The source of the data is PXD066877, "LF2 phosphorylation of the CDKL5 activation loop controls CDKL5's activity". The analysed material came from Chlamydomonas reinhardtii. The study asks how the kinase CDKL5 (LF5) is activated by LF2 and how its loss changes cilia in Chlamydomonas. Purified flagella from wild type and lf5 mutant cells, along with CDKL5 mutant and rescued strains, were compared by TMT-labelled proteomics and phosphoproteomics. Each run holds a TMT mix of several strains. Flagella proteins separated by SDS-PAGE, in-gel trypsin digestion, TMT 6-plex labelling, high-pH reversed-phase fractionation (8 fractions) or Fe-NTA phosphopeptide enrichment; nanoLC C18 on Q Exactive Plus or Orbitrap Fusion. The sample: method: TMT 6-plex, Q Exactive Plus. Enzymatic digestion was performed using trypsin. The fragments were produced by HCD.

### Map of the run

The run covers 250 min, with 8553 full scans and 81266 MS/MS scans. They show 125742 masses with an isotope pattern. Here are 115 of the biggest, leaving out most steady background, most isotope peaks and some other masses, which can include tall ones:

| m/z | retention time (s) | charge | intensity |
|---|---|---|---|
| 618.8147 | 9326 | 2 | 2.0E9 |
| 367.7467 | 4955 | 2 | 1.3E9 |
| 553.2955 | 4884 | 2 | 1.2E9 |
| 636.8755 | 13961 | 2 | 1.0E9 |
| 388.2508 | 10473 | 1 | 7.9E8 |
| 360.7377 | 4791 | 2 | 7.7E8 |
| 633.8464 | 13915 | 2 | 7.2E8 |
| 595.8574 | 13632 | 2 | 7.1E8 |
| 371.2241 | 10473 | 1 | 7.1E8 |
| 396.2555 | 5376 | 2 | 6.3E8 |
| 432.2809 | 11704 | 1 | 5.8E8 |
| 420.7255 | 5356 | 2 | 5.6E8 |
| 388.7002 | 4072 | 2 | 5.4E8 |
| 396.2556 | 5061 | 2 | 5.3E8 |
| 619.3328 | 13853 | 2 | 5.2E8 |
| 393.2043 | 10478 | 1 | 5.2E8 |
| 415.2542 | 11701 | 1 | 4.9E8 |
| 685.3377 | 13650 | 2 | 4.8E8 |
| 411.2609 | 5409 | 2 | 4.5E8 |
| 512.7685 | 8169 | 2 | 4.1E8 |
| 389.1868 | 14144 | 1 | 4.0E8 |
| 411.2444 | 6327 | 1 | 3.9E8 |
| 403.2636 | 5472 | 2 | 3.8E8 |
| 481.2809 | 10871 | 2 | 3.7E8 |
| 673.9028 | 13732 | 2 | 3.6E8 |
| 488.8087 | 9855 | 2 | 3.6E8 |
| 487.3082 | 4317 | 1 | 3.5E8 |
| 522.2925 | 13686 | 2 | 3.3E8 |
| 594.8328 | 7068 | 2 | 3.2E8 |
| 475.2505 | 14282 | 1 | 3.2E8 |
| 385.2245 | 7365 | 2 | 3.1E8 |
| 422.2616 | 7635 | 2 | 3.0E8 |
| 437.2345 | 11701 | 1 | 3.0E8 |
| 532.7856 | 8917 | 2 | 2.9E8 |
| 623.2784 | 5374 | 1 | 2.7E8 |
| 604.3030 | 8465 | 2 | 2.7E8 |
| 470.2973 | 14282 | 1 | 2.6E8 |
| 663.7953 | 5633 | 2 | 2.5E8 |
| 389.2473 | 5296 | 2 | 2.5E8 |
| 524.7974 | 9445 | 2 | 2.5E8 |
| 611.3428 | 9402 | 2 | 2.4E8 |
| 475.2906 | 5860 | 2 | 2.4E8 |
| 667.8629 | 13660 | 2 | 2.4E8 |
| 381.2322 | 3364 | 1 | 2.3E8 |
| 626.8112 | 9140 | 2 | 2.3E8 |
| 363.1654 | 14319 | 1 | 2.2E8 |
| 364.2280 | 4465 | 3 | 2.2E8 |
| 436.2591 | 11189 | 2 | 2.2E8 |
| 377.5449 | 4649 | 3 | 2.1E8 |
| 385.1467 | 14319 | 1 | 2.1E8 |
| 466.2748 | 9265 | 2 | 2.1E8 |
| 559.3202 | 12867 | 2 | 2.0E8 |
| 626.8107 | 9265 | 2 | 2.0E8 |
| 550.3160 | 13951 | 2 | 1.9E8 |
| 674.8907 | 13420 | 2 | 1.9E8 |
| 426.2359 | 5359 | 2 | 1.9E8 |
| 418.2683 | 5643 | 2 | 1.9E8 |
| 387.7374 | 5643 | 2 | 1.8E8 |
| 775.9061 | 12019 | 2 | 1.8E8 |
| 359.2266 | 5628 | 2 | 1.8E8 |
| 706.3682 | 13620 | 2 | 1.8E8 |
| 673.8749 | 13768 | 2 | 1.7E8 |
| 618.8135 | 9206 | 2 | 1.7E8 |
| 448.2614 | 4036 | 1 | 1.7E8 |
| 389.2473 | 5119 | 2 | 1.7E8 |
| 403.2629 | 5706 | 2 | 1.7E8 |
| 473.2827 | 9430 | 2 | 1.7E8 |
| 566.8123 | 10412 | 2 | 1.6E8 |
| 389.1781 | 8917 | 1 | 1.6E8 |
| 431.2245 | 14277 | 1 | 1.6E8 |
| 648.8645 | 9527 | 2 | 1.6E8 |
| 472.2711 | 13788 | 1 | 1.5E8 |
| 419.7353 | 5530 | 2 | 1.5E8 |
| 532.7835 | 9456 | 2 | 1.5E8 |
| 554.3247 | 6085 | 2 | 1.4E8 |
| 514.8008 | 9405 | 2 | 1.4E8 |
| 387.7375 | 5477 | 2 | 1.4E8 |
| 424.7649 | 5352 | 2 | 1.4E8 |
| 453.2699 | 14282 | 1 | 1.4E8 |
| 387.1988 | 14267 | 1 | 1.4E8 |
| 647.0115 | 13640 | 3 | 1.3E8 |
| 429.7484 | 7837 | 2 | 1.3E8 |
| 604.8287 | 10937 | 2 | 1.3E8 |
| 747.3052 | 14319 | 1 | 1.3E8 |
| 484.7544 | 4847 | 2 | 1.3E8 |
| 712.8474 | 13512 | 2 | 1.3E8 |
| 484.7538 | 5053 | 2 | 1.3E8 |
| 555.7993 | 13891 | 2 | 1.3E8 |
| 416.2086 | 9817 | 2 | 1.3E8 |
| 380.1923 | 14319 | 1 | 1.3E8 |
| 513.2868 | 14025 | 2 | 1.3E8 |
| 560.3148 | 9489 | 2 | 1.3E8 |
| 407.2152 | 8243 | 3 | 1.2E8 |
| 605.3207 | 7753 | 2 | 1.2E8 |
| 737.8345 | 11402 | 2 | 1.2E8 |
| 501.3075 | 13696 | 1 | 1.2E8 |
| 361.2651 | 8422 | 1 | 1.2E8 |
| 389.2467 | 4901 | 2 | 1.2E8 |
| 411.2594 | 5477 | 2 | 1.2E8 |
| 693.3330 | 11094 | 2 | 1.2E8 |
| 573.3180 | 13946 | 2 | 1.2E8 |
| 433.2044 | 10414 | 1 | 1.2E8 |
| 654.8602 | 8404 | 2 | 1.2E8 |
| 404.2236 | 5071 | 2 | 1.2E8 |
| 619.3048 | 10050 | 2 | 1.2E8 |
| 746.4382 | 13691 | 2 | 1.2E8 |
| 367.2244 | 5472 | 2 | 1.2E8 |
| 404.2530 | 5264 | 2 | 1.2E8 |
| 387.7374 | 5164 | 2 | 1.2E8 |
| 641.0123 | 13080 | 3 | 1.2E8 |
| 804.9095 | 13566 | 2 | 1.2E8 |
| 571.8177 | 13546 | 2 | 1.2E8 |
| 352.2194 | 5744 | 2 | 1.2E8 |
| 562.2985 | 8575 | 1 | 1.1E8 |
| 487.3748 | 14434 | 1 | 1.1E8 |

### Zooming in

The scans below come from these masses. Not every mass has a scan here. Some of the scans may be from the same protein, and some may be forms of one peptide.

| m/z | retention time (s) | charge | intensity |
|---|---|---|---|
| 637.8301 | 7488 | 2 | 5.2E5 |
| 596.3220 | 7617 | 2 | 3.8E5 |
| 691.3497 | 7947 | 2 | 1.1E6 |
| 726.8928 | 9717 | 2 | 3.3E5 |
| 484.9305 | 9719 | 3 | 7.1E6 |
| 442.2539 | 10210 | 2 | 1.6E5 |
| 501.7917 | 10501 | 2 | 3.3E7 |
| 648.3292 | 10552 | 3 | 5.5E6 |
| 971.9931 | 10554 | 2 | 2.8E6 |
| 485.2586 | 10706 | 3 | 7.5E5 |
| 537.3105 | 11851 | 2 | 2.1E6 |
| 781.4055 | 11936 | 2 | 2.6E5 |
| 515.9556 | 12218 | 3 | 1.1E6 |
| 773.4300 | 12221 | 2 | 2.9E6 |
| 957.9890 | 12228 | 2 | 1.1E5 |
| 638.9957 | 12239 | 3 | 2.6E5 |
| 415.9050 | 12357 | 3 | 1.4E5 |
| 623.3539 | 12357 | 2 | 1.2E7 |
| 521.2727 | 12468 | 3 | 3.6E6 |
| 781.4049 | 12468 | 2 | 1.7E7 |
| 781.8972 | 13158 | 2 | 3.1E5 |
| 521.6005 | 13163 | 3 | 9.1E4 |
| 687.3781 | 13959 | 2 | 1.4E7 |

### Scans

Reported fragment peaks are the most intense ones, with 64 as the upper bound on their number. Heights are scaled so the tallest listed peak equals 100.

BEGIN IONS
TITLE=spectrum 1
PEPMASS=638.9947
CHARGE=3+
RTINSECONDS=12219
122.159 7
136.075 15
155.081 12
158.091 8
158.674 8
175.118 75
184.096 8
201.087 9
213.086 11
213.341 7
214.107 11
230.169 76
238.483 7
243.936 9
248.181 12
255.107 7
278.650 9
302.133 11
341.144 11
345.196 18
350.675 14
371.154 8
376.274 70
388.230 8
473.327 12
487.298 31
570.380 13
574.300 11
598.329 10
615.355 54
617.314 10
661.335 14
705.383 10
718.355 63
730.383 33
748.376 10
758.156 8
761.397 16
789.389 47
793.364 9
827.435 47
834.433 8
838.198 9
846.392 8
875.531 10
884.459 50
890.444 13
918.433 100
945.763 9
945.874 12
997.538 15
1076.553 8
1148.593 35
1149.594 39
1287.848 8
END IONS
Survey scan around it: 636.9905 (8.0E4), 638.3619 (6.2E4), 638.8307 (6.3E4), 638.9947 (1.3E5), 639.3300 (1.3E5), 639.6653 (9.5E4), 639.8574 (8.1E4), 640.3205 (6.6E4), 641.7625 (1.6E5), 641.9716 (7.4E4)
Peptide candidates:
* (tmt)-DQTSGAELGPDQVVNR [0.99]
Annotated peaks: 155.081 int(GP) | 158.091 y1-NH3 | 175.118 y1 | 201.087 int(AE) | 213.086 int(PD) | 230.169 cleaved tag | 341.144 int(PDQ) | 345.196 b1 | 388.230 y3 | 487.298 y4 | 574.300 b3 | 598.329 y5-NH3 | 615.355 y5 | 661.335 b4 | 718.355 b5 | 730.383 y6 | 761.397 a6 | 789.389 b6 | 827.435 y7 | 884.459 y8 | 890.444 a7 | 918.433 b7 | 997.538 y9

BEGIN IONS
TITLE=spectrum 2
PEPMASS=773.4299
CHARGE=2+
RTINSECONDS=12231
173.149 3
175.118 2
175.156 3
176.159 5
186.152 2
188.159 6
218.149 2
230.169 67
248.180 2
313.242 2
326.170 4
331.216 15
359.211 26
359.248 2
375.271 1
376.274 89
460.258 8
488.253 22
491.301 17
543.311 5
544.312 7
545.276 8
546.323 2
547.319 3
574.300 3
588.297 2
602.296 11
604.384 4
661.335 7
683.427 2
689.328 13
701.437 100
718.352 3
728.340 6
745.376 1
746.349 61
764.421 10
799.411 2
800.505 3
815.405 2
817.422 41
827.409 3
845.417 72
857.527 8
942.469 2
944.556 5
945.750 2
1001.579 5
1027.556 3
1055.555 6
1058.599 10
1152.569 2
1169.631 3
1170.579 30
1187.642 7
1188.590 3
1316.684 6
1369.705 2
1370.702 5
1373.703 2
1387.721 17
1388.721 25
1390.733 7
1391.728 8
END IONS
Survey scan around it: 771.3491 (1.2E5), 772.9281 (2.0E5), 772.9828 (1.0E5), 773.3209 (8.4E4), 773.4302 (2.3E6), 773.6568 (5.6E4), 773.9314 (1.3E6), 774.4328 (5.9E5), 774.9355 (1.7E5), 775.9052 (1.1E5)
Peptide candidates:
* (tmt)-EEGGSGVPLDK(tmt) [0.99]
Annotated peaks: 230.169 cleaved tag | 326.170 int(PLD) | 331.216 a1 | 359.211 b1 | 359.248 y1-NH3 | 376.274 y1 | 460.258 a2 | 488.253 b2 | 491.301 y2 | 545.276 b3 | 574.300 a4 | 602.296 b4 | 604.384 y3 | 661.335 a5 | 683.427 y4-H2O | 689.328 b5 | 701.437 y4 | 718.352 a6 | 728.340 b6-H2O | 746.349 b6 | 764.421 precursor-H2O^2+ | 800.505 y5 | 817.422 a7 | 827.409 b7-H2O | 845.417 b7 | 857.527 y6 | 942.469 b8 | 944.556 y7 | 1001.579 y8 | 1027.556 a9 | 1055.555 b9 | 1058.599 y9 | 1152.569 b10-H2O | 1169.631 y10-H2O | 1170.579 b10 | 1187.642 y10

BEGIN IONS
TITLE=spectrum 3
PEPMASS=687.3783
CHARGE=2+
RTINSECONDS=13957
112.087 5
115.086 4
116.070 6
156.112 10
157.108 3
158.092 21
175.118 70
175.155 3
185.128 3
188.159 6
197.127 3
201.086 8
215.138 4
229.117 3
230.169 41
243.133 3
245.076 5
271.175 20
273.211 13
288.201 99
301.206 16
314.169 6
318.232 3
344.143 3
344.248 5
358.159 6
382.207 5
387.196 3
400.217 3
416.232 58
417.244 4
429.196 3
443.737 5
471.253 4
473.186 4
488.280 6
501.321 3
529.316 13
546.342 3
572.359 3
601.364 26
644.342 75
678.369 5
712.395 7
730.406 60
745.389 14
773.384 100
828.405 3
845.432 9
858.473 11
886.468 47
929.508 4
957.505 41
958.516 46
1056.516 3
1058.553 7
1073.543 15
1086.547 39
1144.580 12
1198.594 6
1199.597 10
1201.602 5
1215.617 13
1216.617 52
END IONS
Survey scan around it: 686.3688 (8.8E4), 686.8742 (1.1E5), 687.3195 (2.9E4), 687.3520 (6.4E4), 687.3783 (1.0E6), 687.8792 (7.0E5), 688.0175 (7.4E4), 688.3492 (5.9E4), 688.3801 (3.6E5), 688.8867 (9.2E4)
Peptide candidates:
* (tmt)-ADLDELAELR [0.99]
Annotated peaks: 112.087 Imm-R-NH3 | 157.108 y1-H2O | 158.092 y1-NH3 | 175.118 y1 | 185.128 int(LA) | 201.086 int(AE) | 215.138 int(EL-CO) | 229.117 int(DL) | 230.169 cleaved tag | 243.133 int(EL) | 245.076 int(DE) | 271.175 y2-NH3 | 273.211 a1 | 288.201 y2 | 301.206 b1 | 314.169 int(ELA) | 344.143 int(DLD) | 358.159 int(LDE) | 400.217 y3-NH3 | 416.232 b2 | 417.244 y3 | 429.196 int(DELA) | 471.253 y4-NH3 | 473.186 int(DLDE) | 488.280 y4 | 501.321 a3 | 529.316 b3 | 601.364 y5 | 644.342 b4 | 678.369 precursor-H2O^2+ | 712.395 y6-H2O | 730.406 y6 | 745.389 a5 | 773.384 b5 | 828.405 y7-NH3 | 845.432 y7 | 858.473 a6 | 886.468 b6 | 929.508 a7 | 957.505 b7 | 958.516 y8 | 1056.516 y9-NH3 | 1058.553 a8 | 1073.543 y9 | 1086.547 b8

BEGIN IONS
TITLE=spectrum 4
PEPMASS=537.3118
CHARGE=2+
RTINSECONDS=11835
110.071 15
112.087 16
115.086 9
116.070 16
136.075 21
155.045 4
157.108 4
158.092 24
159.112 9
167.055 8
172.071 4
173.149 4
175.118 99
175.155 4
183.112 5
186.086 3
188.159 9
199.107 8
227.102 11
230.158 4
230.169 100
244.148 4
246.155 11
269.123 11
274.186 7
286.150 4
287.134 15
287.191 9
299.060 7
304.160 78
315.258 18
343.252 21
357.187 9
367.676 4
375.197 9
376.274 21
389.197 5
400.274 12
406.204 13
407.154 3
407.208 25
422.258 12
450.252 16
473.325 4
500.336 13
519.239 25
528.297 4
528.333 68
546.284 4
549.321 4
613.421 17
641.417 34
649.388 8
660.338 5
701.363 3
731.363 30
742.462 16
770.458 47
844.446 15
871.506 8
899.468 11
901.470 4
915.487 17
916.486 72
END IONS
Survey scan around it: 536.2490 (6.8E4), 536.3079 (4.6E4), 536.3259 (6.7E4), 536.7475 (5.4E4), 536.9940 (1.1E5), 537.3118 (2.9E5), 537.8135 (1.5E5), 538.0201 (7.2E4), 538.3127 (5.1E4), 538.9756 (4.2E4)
Peptide candidates:
* (tmt)-LGQLEER [0.95]
Annotated peaks: 112.087 Imm-R-NH3 | 157.108 y1-H2O | 158.092 y1-NH3 | 175.118 y1 | 186.086 int(GQ) | 230.169 cleaved tag | 286.150 y2-H2O | 287.134 y2-NH3 | 304.160 y2 | 315.258 a1 | 343.252 b1 | 400.274 b2 | 500.336 a3 | 528.333 b3 | 546.284 y4 | 613.421 a4 | 641.417 b4 | 731.363 y6 | 742.462 a5 | 770.458 b5

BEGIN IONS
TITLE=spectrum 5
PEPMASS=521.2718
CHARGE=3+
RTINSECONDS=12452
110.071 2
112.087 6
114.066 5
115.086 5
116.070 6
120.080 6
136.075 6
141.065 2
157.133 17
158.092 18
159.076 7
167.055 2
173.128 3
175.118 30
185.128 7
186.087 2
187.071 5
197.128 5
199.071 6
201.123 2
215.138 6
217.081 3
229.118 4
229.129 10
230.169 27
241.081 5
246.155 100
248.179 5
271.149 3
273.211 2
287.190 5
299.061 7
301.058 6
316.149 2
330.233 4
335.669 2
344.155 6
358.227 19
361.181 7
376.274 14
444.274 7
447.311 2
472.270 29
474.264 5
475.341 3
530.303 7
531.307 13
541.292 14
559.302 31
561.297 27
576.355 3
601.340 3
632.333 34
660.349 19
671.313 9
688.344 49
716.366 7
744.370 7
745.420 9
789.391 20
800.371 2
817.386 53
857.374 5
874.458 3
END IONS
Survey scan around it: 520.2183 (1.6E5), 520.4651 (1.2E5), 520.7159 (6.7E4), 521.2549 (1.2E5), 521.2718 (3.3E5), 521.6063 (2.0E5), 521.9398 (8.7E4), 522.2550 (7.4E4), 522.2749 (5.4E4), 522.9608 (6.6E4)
Peptide candidates:
* (tmt)-GANSEEIASLDAR [0.99]
Annotated peaks: 112.087 Imm-R-NH3 | 141.065 int(AS-H2O) | 157.133 int(IA-CO) | 158.092 y1-NH3 | 159.076 int(AS) | 173.128 int(SL-CO) | 175.118 y1 | 185.128 int(IA) | 186.087 int(AN) | 187.071 int(DA) | 199.071 int(SE-H2O) | 201.123 int(SL) | 217.081 int(SE) | 229.118 int(LD) | 229.129 y2-NH3 | 230.169 cleaved tag | 246.155 y2 | 287.190 b1 | 316.149 int(SLD) | 330.233 a2 | 344.155 y3-NH3 | 358.227 b2 | 361.181 y3 | 444.274 a3 | 472.270 b3 | 474.264 y4 | 531.307 a4 | 541.292 b4-H2O | 559.302 b4 | 561.297 y5 | 632.333 y6 | 660.349 a5 | 671.313 b5-NH3 | 688.344 b5 | 745.420 y7 | 789.391 a6 | 817.386 b6 | 874.458 y8

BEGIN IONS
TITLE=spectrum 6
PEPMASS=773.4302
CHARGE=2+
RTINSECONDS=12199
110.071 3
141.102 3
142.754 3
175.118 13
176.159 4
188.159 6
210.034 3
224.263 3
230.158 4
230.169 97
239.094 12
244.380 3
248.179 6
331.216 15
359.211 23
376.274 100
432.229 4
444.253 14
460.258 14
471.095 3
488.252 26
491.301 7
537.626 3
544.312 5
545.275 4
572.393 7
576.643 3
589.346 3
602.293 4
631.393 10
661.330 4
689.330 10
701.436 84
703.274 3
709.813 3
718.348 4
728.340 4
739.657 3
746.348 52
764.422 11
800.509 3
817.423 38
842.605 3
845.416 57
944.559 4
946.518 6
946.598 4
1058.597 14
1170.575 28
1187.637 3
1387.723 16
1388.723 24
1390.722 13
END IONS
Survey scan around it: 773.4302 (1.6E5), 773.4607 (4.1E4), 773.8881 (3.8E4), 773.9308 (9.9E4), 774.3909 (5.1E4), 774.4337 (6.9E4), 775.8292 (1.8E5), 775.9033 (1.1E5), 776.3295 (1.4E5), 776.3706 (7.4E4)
The same precursor as scan 2. Shared peaks include that scan's b10, y1, y2, y4, y5, y7, y9 and y10.
Peptide candidates:
* (tmt)-EEGGSGVPLDK(tmt) [0.99]
Annotated peaks: 230.169 cleaved tag | 331.216 a1 | 359.211 b1 | 376.274 y1 | 460.258 a2 | 488.252 b2 | 491.301 y2 | 545.275 b3 | 602.293 b4 | 661.330 a5 | 689.330 b5 | 701.436 y4 | 718.348 a6 | 728.340 b6-H2O | 746.348 b6 | 764.422 precursor-H2O^2+ | 800.509 y5 | 817.423 a7 | 845.416 b7 | 944.559 y7 | 1058.597 y9 | 1170.575 b10 | 1187.637 y10

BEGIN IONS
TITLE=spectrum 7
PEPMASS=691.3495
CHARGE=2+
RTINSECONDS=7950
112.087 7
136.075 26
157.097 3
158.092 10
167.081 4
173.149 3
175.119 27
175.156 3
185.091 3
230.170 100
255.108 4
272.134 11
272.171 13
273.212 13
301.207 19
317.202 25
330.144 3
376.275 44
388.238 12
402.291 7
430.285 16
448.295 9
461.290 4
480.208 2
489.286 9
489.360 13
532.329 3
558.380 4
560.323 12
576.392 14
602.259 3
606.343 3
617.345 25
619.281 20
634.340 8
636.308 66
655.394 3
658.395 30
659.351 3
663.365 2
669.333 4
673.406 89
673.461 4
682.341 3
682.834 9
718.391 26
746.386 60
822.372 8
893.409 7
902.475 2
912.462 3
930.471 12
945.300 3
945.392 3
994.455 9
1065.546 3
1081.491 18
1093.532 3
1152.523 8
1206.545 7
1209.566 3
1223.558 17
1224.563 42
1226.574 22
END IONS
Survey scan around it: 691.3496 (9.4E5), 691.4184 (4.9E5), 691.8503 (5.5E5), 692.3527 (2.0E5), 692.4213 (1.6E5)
Peptide candidates:
* (tmt)-ASTAGEPSYNR [0.99]
Annotated peaks: 112.087 Imm-R-NH3 | 136.075 Imm-Y | 157.097 int(PS-CO) | 158.092 y1-NH3 | 167.081 int(PS-H2O) | 175.119 y1 | 185.091 int(PS) | 230.170 cleaved tag | 272.134 y2-NH3 | 273.212 a1 | 301.207 b1 | 388.238 b2 | 461.290 a3 | 489.286 b3 | 532.329 a4 | 560.323 b4 | 617.345 b5 | 619.281 y5-NH3 | 636.308 y5 | 682.341 precursor-H2O^2+ | 682.834 precursor-NH3^2+ | 718.391 a6 | 746.386 b6 | 822.372 y7 | 893.409 y8 | 902.475 a8 | 912.462 b8-H2O | 930.471 b8 | 994.455 y9 | 1065.546 a9 | 1081.491 y10 | 1093.532 b9

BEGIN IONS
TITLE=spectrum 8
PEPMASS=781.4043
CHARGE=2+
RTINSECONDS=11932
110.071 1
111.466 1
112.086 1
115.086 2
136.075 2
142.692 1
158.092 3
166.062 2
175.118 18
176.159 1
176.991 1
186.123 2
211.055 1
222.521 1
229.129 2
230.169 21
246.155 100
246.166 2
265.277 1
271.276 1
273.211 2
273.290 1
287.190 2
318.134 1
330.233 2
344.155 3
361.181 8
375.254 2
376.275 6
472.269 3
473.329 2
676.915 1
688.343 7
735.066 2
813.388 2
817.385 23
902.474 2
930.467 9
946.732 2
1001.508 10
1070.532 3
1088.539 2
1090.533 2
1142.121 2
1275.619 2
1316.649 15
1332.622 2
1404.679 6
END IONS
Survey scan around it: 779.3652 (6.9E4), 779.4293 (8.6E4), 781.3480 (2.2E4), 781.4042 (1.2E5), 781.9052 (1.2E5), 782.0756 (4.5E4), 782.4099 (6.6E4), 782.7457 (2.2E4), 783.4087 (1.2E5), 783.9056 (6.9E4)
The same neutral mass as scan 5, at another charge, but 9 min earlier. The peaks in common include scan 5's b1, b3, b5, b6, y1, y2 and y3.
Peptide candidates:
* (tmt)-GANSEEIASLDAR [0.99]
Annotated peaks: 112.086 Imm-R-NH3 | 158.092 y1-NH3 | 175.118 y1 | 229.129 y2-NH3 | 230.169 cleaved tag | 246.155 y2 | 287.190 b1 | 330.233 a2 | 344.155 y3-NH3 | 361.181 y3 | 472.269 b3 | 688.343 b5 | 817.385 b6 | 902.474 a7 | 930.467 b7 | 1001.508 b8 | 1070.532 b9-H2O | 1088.539 b9 | 1090.533 y10 | 1275.619 y12 | 1316.649 b11

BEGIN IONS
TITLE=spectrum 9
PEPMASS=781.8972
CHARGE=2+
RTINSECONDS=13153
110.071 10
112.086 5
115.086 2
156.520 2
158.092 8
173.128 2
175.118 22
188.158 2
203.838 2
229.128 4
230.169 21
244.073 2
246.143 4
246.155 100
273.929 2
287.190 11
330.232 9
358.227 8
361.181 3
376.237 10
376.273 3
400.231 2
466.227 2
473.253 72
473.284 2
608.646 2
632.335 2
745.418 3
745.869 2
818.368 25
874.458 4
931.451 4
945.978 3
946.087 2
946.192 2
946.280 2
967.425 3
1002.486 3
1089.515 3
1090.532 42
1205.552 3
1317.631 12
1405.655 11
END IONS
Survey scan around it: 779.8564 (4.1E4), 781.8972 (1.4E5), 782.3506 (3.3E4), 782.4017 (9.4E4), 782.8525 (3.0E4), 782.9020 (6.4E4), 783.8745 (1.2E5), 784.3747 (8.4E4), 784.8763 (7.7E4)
Relative to scan 8, this peptide measures about 0.99 Da heavier. Recurring here: scan 8's b1, y1, y2, y3 and y10. Shifted by that mass: scan 8's b3 to 473.253, b6 to 818.368, b7 to 931.451, b8 to 1002.486, b9 to 1089.515.
Peptide candidates:
* (tmt)-GAN(deam)SEEIASLDAR [0.99]
Annotated peaks: 112.086 Imm-R-NH3 | 158.092 y1-NH3 | 175.118 y1 | 229.128 y2-NH3 | 230.169 cleaved tag | 246.155 y2 | 287.190 b1 | 330.232 a2 | 358.227 b2 | 361.181 y3 | 473.253 b3 | 632.335 y6 | 745.418 y7 | 818.368 b6 | 874.458 y8 | 931.451 b7 | 1002.486 b8 | 1089.515 b9 | 1090.532 y10 | 1205.552 y11 | 1317.631 b11

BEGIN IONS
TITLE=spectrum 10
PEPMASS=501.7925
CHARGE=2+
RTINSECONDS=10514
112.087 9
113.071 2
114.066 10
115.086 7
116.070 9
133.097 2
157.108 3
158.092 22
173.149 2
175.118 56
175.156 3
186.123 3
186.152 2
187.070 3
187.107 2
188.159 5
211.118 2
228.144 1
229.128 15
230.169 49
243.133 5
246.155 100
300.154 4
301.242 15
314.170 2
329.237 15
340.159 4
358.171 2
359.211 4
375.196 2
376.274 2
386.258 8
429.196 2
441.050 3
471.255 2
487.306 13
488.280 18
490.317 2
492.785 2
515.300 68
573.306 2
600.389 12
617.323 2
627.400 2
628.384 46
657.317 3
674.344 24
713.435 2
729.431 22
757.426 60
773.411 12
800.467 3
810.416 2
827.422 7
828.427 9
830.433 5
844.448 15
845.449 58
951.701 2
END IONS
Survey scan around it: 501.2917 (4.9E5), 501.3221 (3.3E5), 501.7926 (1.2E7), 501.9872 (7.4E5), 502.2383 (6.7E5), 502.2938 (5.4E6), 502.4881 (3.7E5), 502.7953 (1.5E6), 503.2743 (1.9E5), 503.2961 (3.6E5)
Peptide candidates:
* (tmt)-VGELEAR [0.95]
Annotated peaks: 112.087 Imm-R-NH3 | 157.108 y1-H2O | 158.092 y1-NH3 | 175.118 y1 | 187.070 int(GE) | 228.144 y2-H2O | 229.128 y2-NH3 | 230.169 cleaved tag | 243.133 int(EL) | 246.155 y2 | 300.154 int(GEL) | 301.242 a1 | 314.170 int(LEA) | 329.237 b1 | 358.171 y3-NH3 | 375.196 y3 | 386.258 b2 | 429.196 int(GELE) | 471.255 y4-NH3 | 487.306 a3 | 488.280 y4 | 492.785 precursor-H2O^2+ | 515.300 b3 | 600.389 a4 | 617.323 y5 | 628.384 b4 | 657.317 y6-NH3 | 674.344 y6 | 729.431 a5 | 757.426 b5

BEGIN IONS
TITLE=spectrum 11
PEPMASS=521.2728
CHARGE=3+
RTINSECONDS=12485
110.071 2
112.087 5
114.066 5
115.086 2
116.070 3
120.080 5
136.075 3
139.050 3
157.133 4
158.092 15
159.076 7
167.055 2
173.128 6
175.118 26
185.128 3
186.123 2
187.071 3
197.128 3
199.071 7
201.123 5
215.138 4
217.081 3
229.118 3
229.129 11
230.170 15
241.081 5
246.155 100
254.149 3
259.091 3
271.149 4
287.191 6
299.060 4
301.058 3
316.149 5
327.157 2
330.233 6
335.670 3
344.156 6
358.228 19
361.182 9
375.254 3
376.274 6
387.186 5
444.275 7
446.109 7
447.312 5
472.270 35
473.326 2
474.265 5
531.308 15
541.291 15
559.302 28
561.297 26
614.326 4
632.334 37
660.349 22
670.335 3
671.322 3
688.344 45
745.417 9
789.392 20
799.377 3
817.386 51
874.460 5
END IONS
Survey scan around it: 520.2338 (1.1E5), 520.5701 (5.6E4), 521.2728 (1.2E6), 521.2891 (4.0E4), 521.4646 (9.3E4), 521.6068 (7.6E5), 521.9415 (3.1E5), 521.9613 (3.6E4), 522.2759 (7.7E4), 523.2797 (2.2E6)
Same neutral mass as scan 8, in a different charge state, but 9 min later. The peaks in common include scan 8's b1, b3, b5, b6, y1, y2 and y3.
Peptide candidates:
* (tmt)-GANSEEIASLDAR [0.99]
Annotated peaks: 112.087 Imm-R-NH3 | 157.133 int(IA-CO) | 158.092 y1-NH3 | 159.076 int(AS) | 173.128 int(SL-CO) | 175.118 y1 | 185.128 int(IA) | 187.071 int(DA) | 199.071 int(SE-H2O) | 201.123 int(SL) | 217.081 int(SE) | 229.118 int(LD) | 229.129 y2-NH3 | 230.170 cleaved tag | 241.081 int(EE-H2O) | 246.155 y2 | 259.091 int(EE) | 287.191 b1 | 316.149 int(SLD) | 330.233 a2 | 344.156 y3-NH3 | 358.228 b2 | 361.182 y3 | 387.186 int(ASLD) | 444.275 a3 | 472.270 b3 | 474.265 y4 | 531.308 a4 | 541.291 b4-H2O | 559.302 b4 | 561.297 y5 | 614.326 y6-H2O | 632.334 y6 | 660.349 a5 | 670.335 b5-H2O | 671.322 b5-NH3 | 688.344 b5 | 745.417 y7 | 789.392 a6 | 799.377 b6-H2O | 817.386 b6 | 874.460 y8

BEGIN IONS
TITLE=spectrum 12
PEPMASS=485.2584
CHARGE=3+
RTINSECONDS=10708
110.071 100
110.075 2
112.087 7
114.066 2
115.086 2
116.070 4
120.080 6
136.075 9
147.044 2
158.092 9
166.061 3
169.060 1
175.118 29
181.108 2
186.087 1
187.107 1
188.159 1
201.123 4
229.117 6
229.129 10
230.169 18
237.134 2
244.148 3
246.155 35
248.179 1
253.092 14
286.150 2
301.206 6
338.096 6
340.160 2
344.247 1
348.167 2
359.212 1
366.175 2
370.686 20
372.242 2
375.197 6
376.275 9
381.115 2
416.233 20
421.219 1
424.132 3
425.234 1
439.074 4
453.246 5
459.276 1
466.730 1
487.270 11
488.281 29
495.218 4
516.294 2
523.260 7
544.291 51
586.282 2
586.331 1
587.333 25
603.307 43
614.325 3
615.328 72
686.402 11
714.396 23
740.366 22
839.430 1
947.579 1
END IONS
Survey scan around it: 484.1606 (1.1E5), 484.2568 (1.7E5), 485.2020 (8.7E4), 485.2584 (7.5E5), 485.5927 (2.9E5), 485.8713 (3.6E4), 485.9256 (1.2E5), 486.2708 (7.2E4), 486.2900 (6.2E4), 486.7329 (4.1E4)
Peptide candidates:
* (tmt)-ADAGAVHDLQ(deam)AR [0.99]
Annotated peaks: 110.071 Imm-H | 112.087 Imm-R-NH3 | 158.092 y1-NH3 | 175.118 y1 | 201.123 int(DL-CO) | 229.117 int(DL) | 229.129 y2-NH3 | 230.169 cleaved tag | 237.134 int(VH) | 246.155 y2 | 253.092 int(HD) | 301.206 b1 | 366.175 int(HDL) | 370.686 y6^2+ | 375.197 y3 | 416.233 b2 | 459.276 a3 | 487.270 b3 | 488.281 y4 | 495.218 int(HDLQ(deam)) | 516.294 a4 | 544.291 b4 | 586.282 y5-NH3 | 587.333 a5 | 603.307 y5 | 615.328 b5 | 686.402 a6 | 714.396 b6 | 740.366 y6 | 839.430 y7

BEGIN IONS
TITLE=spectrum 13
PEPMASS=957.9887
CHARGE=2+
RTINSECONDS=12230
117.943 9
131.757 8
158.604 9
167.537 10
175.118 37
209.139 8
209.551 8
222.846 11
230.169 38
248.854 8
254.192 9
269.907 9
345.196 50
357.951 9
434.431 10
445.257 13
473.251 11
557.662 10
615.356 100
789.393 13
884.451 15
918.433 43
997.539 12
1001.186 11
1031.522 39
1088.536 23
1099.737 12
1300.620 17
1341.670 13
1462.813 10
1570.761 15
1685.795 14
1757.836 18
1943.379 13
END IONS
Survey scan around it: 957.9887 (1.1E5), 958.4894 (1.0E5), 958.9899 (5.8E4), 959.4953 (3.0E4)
The same neutral mass as scan 1, in a different charge state and at about the same time. The peaks in common include that scan's b1, b6, b7, y1, y5, y8 and y9.
Peptide candidates:
* (tmt)-DQTSGAELGPDQVVNR [0.99]
Annotated peaks: 175.118 y1 | 230.169 cleaved tag | 345.196 b1 | 445.257 a2 | 473.251 b2 | 615.356 y5 | 789.393 b6 | 884.451 y8 | 918.433 b7 | 997.539 y9 | 1031.522 b8 | 1088.536 b9 | 1300.620 b11 | 1341.670 y13 | 1570.761 y15

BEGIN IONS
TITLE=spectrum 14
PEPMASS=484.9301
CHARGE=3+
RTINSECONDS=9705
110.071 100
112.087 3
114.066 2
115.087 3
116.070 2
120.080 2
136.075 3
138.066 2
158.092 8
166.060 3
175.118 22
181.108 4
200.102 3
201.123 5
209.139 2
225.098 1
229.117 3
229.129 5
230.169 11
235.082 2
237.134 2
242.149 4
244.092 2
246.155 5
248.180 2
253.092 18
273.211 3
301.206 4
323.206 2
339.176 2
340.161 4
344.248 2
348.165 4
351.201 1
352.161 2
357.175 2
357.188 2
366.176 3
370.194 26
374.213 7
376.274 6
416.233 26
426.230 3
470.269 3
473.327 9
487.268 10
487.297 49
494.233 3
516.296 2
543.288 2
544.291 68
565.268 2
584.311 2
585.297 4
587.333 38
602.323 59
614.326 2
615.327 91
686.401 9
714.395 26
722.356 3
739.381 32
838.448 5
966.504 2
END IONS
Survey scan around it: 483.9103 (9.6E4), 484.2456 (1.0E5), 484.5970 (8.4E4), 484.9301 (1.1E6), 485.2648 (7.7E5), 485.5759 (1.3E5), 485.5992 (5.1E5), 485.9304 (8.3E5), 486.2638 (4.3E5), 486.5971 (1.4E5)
Relative to scan 12, this peptide measures about 0.98 Da lighter. Shared peaks include scan 12's b1, b2, b3, b4, b5, b6, y1 and y2. Shifted by that mass, divided by the ion's charge: scan 12's y3 to 374.213, y4 to 487.297, y5 to 602.323, y6 to 739.381, y6^2+ to 370.194.
Peptide candidates:
* (tmt)-ADAGAVHDLQAR [0.99]
Annotated peaks: 110.071 Imm-H | 112.087 Imm-R-NH3 | 158.092 y1-NH3 | 175.118 y1 | 200.102 int(QA) | 201.123 int(DL-CO) | 209.139 int(VH-CO) | 225.098 int(HD-CO) | 229.117 int(DL) | 229.129 y2-NH3 | 230.169 cleaved tag | 237.134 int(VH) | 242.149 int(LQ) | 244.092 int(DAG) | 246.155 y2 | 253.092 int(HD) | 273.211 a1 | 301.206 b1 | 352.161 int(VHD) | 357.175 int(DLQ) | 357.188 y3-NH3 | 366.176 int(HDL) | 370.194 y6^2+ | 374.213 y3 | 416.233 b2 | 426.230 b7^2+ | 470.269 y4-NH3 | 487.268 b3 | 487.297 y4 | 494.233 int(HDLQ) | 516.296 a4 | 544.291 b4 | 584.311 y5-H2O | 585.297 y5-NH3 | 587.333 a5 | 602.323 y5 | 615.327 b5 | 686.401 a6 | 714.395 b6 | 722.356 y6-NH3 | 739.381 y6 | 838.448 y7 | 966.504 y9

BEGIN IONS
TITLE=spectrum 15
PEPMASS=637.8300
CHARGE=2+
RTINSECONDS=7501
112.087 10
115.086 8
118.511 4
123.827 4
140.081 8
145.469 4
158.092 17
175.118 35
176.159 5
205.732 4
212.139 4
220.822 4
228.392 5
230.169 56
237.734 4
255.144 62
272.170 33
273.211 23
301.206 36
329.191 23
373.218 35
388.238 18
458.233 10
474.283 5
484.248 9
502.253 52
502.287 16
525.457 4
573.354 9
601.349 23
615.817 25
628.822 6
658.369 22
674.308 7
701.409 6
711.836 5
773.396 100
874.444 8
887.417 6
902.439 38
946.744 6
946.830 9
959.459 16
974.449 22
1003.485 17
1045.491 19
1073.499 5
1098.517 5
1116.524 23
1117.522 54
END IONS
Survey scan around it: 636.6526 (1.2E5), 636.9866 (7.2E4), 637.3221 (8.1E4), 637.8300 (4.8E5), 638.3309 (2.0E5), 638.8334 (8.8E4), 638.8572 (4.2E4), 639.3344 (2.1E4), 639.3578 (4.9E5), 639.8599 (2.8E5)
Peptide candidates:
* (tmt)-ASNVGDETPR [0.99]
Annotated peaks: 112.087 Imm-R-NH3 | 158.092 y1-NH3 | 175.118 y1 | 230.169 cleaved tag | 255.144 y2-NH3 | 272.170 y2 | 273.211 a1 | 301.206 b1 | 373.218 y3 | 388.238 b2 | 474.283 a3 | 484.248 y4-H2O | 573.354 a4 | 601.349 b4 | 628.822 precursor-H2O^2+ | 658.369 b5 | 674.308 y6 | 773.396 b6 | 874.444 a7 | 887.417 y8 | 902.439 b7 | 974.449 y9 | 1003.485 b8

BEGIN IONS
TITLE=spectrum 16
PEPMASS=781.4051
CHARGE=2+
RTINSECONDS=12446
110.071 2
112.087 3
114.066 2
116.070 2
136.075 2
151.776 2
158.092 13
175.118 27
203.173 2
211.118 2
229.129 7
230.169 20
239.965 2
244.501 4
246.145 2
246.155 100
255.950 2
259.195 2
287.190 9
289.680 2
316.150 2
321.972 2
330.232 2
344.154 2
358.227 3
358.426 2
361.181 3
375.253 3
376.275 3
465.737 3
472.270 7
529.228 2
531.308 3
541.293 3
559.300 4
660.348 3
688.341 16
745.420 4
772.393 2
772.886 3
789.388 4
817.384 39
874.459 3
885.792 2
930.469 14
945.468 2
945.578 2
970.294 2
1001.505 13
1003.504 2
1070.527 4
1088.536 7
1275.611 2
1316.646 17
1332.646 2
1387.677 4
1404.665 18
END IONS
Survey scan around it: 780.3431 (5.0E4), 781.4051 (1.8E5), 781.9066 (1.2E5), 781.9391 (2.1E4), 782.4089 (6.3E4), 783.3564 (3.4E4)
Same neutral mass as scan 11, in a different charge state. Recurring here: scan 11's b4, b5, b6, y1, y2, y3, y7 and y8.
Peptide candidates:
* (tmt)-GANSEEIASLDAR [0.99]
Annotated peaks: 112.087 Imm-R-NH3 | 158.092 y1-NH3 | 175.118 y1 | 229.129 y2-NH3 | 230.169 cleaved tag | 246.155 y2 | 259.195 a1 | 287.190 b1 | 316.150 int(SLD) | 330.232 a2 | 344.154 y3-NH3 | 358.227 b2 | 361.181 y3 | 472.270 b3 | 531.308 a4 | 541.293 b4-H2O | 559.300 b4 | 660.348 a5 | 688.341 b5 | 745.420 y7 | 772.393 precursor-H2O^2+ | 772.886 precursor-NH3^2+ | 789.388 a6 | 817.384 b6 | 874.459 y8 | 930.469 b7 | 1001.505 b8 | 1003.504 y9 | 1070.527 b9-H2O | 1088.536 b9 | 1275.611 y12 | 1316.646 b11 | 1387.677 b12

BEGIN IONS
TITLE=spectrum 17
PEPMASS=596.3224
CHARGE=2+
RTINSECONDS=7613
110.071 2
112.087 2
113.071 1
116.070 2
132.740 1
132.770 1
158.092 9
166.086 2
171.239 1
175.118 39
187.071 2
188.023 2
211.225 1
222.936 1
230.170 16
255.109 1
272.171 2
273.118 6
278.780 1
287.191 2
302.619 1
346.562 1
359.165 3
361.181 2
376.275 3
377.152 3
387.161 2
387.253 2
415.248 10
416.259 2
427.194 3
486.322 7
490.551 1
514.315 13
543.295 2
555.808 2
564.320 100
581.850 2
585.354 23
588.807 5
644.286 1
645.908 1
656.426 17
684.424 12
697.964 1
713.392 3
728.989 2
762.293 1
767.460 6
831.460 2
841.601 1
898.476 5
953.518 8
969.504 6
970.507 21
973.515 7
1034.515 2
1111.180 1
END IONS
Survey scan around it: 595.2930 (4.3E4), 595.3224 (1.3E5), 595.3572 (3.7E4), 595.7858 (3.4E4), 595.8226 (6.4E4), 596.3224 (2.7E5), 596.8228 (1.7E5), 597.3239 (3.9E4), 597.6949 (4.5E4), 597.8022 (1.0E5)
Peptide candidates:
* (tmt)-GQVAVM(ox)ADR [0.99]
Annotated peaks: 112.087 Imm-R-NH3 | 158.092 y1-NH3 | 175.118 y1 | 230.170 cleaved tag | 273.118 y2-NH3 | 287.191 b1 | 361.181 y3 | 387.253 a2 | 415.248 b2 | 486.322 a3 | 514.315 b3 | 564.320 precursor-CH4SO^2+ | 585.354 b4 | 656.426 a5 | 684.424 b5 | 713.392 y7-CH4SO | 767.460 b6-CH4SO | 831.460 b6 | 953.518 b8-CH4SO

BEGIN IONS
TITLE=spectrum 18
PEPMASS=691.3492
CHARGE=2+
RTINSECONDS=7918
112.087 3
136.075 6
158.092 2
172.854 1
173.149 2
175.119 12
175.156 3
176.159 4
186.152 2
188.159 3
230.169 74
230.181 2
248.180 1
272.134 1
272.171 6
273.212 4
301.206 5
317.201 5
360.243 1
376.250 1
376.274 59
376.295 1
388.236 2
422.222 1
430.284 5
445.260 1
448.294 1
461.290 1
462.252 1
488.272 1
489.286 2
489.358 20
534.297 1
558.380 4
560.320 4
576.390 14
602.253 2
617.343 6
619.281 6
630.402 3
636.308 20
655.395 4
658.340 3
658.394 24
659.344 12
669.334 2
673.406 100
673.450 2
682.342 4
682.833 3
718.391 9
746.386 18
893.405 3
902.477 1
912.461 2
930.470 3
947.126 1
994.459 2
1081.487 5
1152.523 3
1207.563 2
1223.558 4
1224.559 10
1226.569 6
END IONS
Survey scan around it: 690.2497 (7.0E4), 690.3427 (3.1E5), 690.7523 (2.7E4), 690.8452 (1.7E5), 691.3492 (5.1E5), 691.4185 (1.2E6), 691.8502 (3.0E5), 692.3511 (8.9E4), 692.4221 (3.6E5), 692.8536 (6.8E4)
The same precursor as scan 7. Recurring here: scan 7's b5, b6, b8, y1, y5, y8, y9 and y10.
Peptide candidates:
* (tmt)-ASTAGEPSYNR [0.99]
Annotated peaks: 112.087 Imm-R-NH3 | 136.075 Imm-Y | 158.092 y1-NH3 | 175.119 y1 | 230.169 cleaved tag | 272.134 y2-NH3 | 273.212 a1 | 301.206 b1 | 360.243 a2 | 388.236 b2 | 461.290 a3 | 489.286 b3 | 560.320 b4 | 617.343 b5 | 619.281 y5-NH3 | 636.308 y5 | 682.342 precursor-H2O^2+ | 682.833 precursor-NH3^2+ | 718.391 a6 | 746.386 b6 | 893.405 y8 | 902.477 a8 | 912.461 b8-H2O | 930.470 b8 | 994.459 y9 | 1081.487 y10

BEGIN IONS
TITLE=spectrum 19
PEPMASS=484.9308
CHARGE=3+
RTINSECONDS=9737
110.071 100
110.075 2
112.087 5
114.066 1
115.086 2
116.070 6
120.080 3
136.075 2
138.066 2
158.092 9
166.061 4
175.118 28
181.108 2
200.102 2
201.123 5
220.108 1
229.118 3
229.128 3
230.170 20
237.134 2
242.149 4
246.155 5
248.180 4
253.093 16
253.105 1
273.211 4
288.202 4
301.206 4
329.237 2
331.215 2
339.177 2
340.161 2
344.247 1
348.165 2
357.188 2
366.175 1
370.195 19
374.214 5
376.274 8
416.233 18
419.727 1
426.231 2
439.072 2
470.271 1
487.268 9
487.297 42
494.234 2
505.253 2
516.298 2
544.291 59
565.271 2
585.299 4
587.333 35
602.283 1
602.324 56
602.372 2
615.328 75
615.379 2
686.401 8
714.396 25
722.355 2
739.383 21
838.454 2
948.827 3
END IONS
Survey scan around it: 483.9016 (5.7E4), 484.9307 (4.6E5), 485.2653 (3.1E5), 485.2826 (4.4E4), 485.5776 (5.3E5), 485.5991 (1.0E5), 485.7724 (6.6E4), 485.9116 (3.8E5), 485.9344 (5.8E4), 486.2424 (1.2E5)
Same precursor as scan 14. Shared peaks include that scan's y1, y2, y3, y4, y5, y6, y6^2+ and y7.
Peptide candidates:
* (tmt)-ADAGAVHDLQAR [0.99]
Annotated peaks: 110.071 Imm-H | 112.087 Imm-R-NH3 | 158.092 y1-NH3 | 175.118 y1 | 200.102 int(QA) | 201.123 int(DL-CO) | 229.118 int(DL) | 229.128 y2-NH3 | 230.170 cleaved tag | 237.134 int(VH) | 242.149 int(LQ) | 246.155 y2 | 253.093 int(HD) | 273.211 a1 | 301.206 b1 | 357.188 y3-NH3 | 366.175 int(HDL) | 370.195 y6^2+ | 374.214 y3 | 416.233 b2 | 419.727 y7^2+ | 426.231 b7^2+ | 470.271 y4-NH3 | 487.268 b3 | 487.297 y4 | 494.234 int(HDLQ) | 516.298 a4 | 544.291 b4 | 585.299 y5-NH3 | 587.333 a5 | 602.324 y5 | 615.328 b5 | 686.401 a6 | 714.396 b6 | 722.355 y6-NH3 | 739.383 y6 | 838.454 y7

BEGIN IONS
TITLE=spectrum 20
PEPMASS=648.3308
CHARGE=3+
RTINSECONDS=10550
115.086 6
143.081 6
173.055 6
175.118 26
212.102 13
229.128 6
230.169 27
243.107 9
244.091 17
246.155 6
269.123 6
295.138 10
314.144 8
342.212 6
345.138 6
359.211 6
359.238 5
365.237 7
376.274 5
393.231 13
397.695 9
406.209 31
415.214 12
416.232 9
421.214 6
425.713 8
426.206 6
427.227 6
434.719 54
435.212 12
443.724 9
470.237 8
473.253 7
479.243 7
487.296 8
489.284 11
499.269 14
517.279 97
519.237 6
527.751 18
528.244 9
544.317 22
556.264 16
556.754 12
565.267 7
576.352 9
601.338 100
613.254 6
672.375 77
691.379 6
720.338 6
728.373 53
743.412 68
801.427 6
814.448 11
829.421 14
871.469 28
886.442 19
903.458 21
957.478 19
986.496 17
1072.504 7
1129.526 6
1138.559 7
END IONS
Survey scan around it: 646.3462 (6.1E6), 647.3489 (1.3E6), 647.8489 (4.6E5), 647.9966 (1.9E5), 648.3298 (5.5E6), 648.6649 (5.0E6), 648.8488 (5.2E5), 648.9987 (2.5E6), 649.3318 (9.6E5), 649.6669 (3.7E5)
Peptide candidates:
* (tmt)-EGTPNTGADGAAAGGGALAR [0.99]
Annotated peaks: 115.086 int(AA-CO) | 143.081 int(AA) | 173.055 int(DG) | 175.118 y1 | 212.102 int(PN) | 229.128 y2-NH3 | 230.169 cleaved tag | 243.107 int(AGGG) | 244.091 int(GAD) | 246.155 y2 | 342.212 y3-NH3 | 345.138 int(TGAD) | 359.211 b1 | 359.238 y3 | 416.232 b2 | 487.296 y5 | 489.284 a3 | 499.269 b3-H2O | 517.279 b3 | 544.317 y6 | 601.338 y7 | 672.375 y8 | 728.373 b5 | 743.412 y9 | 801.427 a6 | 814.448 y10 | 829.421 b6 | 871.469 y11 | 886.442 b7 | 957.478 b8 | 986.496 y12 | 1072.504 b9 | 1129.526 b10

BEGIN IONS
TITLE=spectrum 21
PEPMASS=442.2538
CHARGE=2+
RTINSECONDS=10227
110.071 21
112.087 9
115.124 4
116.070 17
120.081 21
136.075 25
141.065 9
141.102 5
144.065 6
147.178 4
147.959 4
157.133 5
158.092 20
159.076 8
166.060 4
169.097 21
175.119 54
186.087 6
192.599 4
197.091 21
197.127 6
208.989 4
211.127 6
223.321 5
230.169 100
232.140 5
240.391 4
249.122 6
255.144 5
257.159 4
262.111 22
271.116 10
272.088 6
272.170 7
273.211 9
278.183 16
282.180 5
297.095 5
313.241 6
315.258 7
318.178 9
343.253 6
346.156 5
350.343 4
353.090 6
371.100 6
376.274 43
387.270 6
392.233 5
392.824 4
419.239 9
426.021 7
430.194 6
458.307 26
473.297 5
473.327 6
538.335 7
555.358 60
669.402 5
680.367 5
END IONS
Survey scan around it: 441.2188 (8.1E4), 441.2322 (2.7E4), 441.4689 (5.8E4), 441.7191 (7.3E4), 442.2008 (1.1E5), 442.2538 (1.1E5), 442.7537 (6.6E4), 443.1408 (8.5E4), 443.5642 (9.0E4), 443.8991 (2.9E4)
Peptide candidates:
* (ac)-TANPALVR [0.90]
Annotated peaks: 112.087 Imm-R-NH3 | 116.070 a1 | 144.065 b1 | 158.092 y1-NH3 | 175.119 y1 | 197.091 b2-H2O | 257.159 y2-NH3 | 278.183 y5^2+ | 282.180 int(PAL) | 387.270 y3 | 458.307 y4 | 538.335 y5-NH3 | 555.358 y5 | 669.402 y6

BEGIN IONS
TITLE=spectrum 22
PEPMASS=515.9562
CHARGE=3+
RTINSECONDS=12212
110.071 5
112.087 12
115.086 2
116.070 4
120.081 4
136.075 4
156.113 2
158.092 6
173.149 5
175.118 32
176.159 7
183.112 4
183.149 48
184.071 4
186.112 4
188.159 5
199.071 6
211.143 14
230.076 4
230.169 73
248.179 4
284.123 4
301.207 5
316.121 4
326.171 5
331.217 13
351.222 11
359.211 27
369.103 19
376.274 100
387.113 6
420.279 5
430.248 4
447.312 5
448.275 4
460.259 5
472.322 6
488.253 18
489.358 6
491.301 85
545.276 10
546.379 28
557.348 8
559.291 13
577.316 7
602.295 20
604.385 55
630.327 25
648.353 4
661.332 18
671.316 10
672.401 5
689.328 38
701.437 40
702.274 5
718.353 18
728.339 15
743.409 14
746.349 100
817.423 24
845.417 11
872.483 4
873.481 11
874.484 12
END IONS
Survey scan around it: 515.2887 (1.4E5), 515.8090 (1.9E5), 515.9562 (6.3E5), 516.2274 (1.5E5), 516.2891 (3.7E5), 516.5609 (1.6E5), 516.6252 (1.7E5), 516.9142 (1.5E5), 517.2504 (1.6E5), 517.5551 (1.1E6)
Same neutral mass as scan 6, at another charge and at about the same time. The peaks in common include scan 6's b3, b4, b5, b6, b7, y1, y2 and y4.
Peptide candidates:
* (tmt)-EEGGSGVPLDK(tmt) [0.99]
Annotated peaks: 183.149 int(PL-CO) | 211.143 int(PL) | 230.169 cleaved tag | 326.171 int(PLD) | 331.217 a1 | 351.222 y4^2+ | 359.211 b1 | 376.274 y1 | 460.259 a2 | 488.253 b2 | 491.301 y2 | 545.276 b3 | 602.295 b4 | 604.385 y3 | 661.332 a5 | 671.316 b5-H2O | 689.328 b5 | 701.437 y4 | 718.353 a6 | 728.339 b6-H2O | 746.349 b6 | 817.423 a7 | 845.417 b7

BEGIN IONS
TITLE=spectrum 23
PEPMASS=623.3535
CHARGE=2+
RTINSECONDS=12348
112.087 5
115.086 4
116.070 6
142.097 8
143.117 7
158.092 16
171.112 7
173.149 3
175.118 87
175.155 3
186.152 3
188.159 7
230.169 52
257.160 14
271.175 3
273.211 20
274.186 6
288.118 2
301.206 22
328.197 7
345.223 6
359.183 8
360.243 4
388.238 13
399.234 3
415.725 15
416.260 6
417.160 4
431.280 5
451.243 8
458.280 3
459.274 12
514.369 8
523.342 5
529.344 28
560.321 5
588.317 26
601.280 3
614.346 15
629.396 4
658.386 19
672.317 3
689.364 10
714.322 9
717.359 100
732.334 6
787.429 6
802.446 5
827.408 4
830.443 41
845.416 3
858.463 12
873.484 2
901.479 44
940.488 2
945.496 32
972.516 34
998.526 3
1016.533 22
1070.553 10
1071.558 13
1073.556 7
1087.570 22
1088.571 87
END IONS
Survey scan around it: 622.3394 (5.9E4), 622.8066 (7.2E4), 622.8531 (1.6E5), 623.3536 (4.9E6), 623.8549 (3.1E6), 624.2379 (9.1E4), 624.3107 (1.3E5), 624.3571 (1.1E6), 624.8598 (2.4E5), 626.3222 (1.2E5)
Peptide candidates:
* (tmt)-ASAEELAAVR [0.99]
Annotated peaks: 112.087 Imm-R-NH3 | 143.117 int(AV-CO) | 158.092 y1-NH3 | 171.112 int(AV) | 175.118 y1 | 230.169 cleaved tag | 257.160 y2-NH3 | 273.211 a1 | 274.186 y2 | 288.118 int(SAE) | 301.206 b1 | 328.197 y3-NH3 | 345.223 y3 | 360.243 a2 | 388.238 b2 | 399.234 y4-NH3 | 416.260 y4 | 417.160 int(SAEE) | 431.280 a3 | 459.274 b3 | 529.344 y5 | 560.321 a4 | 588.317 b4 | 614.346 precursor-H2O^2+ | 658.386 y6 | 689.364 a5 | 717.359 b5 | 787.429 y7 | 802.446 a6 | 830.443 b6 | 858.463 y8 | 873.484 a7 | 901.479 b7 | 945.496 y9 | 972.516 b8

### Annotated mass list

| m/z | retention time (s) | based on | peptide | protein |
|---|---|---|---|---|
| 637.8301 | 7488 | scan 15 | (tmt)-ASNVGDETPR | Flagellar associated protein (A0A2K3DQ36) |
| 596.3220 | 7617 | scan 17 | (tmt)-GQVAVM(ox)ADR | Uncharacterized protein (A8IFZ1) |
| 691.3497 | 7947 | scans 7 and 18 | (tmt)-ASTAGEPSYNR | Flagellar associated protein (A0A2K3DQ36) |
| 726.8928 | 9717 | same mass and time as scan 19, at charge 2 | (tmt)-ADAGAVHDLQAR | Uncharacterized protein (A8IFZ1) |
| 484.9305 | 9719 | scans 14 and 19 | (tmt)-ADAGAVHDLQAR | Uncharacterized protein (A8IFZ1) |
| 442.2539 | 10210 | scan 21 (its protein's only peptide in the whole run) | (ac)-TANPALVR | PH domain-containing protein (A8IRS9) (rests on one peptide) |
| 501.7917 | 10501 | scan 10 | (tmt)-VGELEAR | Uncharacterized protein (A8IFZ1) |
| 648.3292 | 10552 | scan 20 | (tmt)-EGTPNTGADGAAAGGGALAR | Uncharacterized protein (A8IFZ1) |
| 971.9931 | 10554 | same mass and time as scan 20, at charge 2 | (tmt)-EGTPNTGADGAAAGGGALAR | Uncharacterized protein (A8IFZ1) |
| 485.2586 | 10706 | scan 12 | (tmt)-ADAGAVHDLQ(deam)AR | Uncharacterized protein (A8IFZ1) |
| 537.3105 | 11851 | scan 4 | (tmt)-LGQLEER | Uncharacterized protein (A8IFZ1) |
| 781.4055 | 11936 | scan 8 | (tmt)-GANSEEIASLDAR | Uncharacterized protein (A8IFZ1) |
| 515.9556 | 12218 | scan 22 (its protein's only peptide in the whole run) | (tmt)-EEGGSGVPLDK(tmt) | Uncharacterized protein (A8ISN1) (rests on one peptide) |
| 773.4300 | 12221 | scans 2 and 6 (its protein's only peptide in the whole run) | (tmt)-EEGGSGVPLDK(tmt) | Uncharacterized protein (A8ISN1) (rests on one peptide) |
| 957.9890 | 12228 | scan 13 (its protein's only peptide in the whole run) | (tmt)-DQTSGAELGPDQVVNR | Peptidase S9 prolyl oligopeptidase catalytic domain-containing protein (A0A2K3D9C0) (rests on one peptide) |
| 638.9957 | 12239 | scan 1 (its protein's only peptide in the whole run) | (tmt)-DQTSGAELGPDQVVNR | Peptidase S9 prolyl oligopeptidase catalytic domain-containing protein (A0A2K3D9C0) (rests on one peptide) |
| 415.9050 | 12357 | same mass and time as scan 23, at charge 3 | (tmt)-ASAEELAAVR | Uncharacterized protein (A8IFZ1) |
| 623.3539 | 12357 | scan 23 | (tmt)-ASAEELAAVR | Uncharacterized protein (A8IFZ1) |
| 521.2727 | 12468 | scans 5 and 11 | (tmt)-GANSEEIASLDAR | Uncharacterized protein (A8IFZ1) |
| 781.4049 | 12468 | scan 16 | (tmt)-GANSEEIASLDAR | Uncharacterized protein (A8IFZ1) |
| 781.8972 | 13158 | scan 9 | (tmt)-GAN(deam)SEEIASLDAR | Uncharacterized protein (A8IFZ1) |
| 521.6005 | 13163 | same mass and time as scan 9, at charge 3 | (tmt)-GAN(deam)SEEIASLDAR | Uncharacterized protein (A8IFZ1) |
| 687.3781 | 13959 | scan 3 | (tmt)-ADLDELAELR | Uncharacterized protein (A8IFZ1) |

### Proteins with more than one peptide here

- Scans 3, 4, 5, 8, 9, 10, 11, 12, 14, 16, 17, 19, 20 and 23: 8 peptides of Uncharacterized protein (CHLRE_03g161550v5, A8IFZ1). These scans cover residues 116-122, 259-267, 331-337, 413-424, 571-580, 674-683, 708-720 and 762-781 of its 1122 residues.
- Scans 7, 15 and 18: 2 peptides of Flagellar associated protein (CHLRE_06g285900v5, A0A2K3DQ36). These scans cover residues 1818-1838 of its 2161 residues.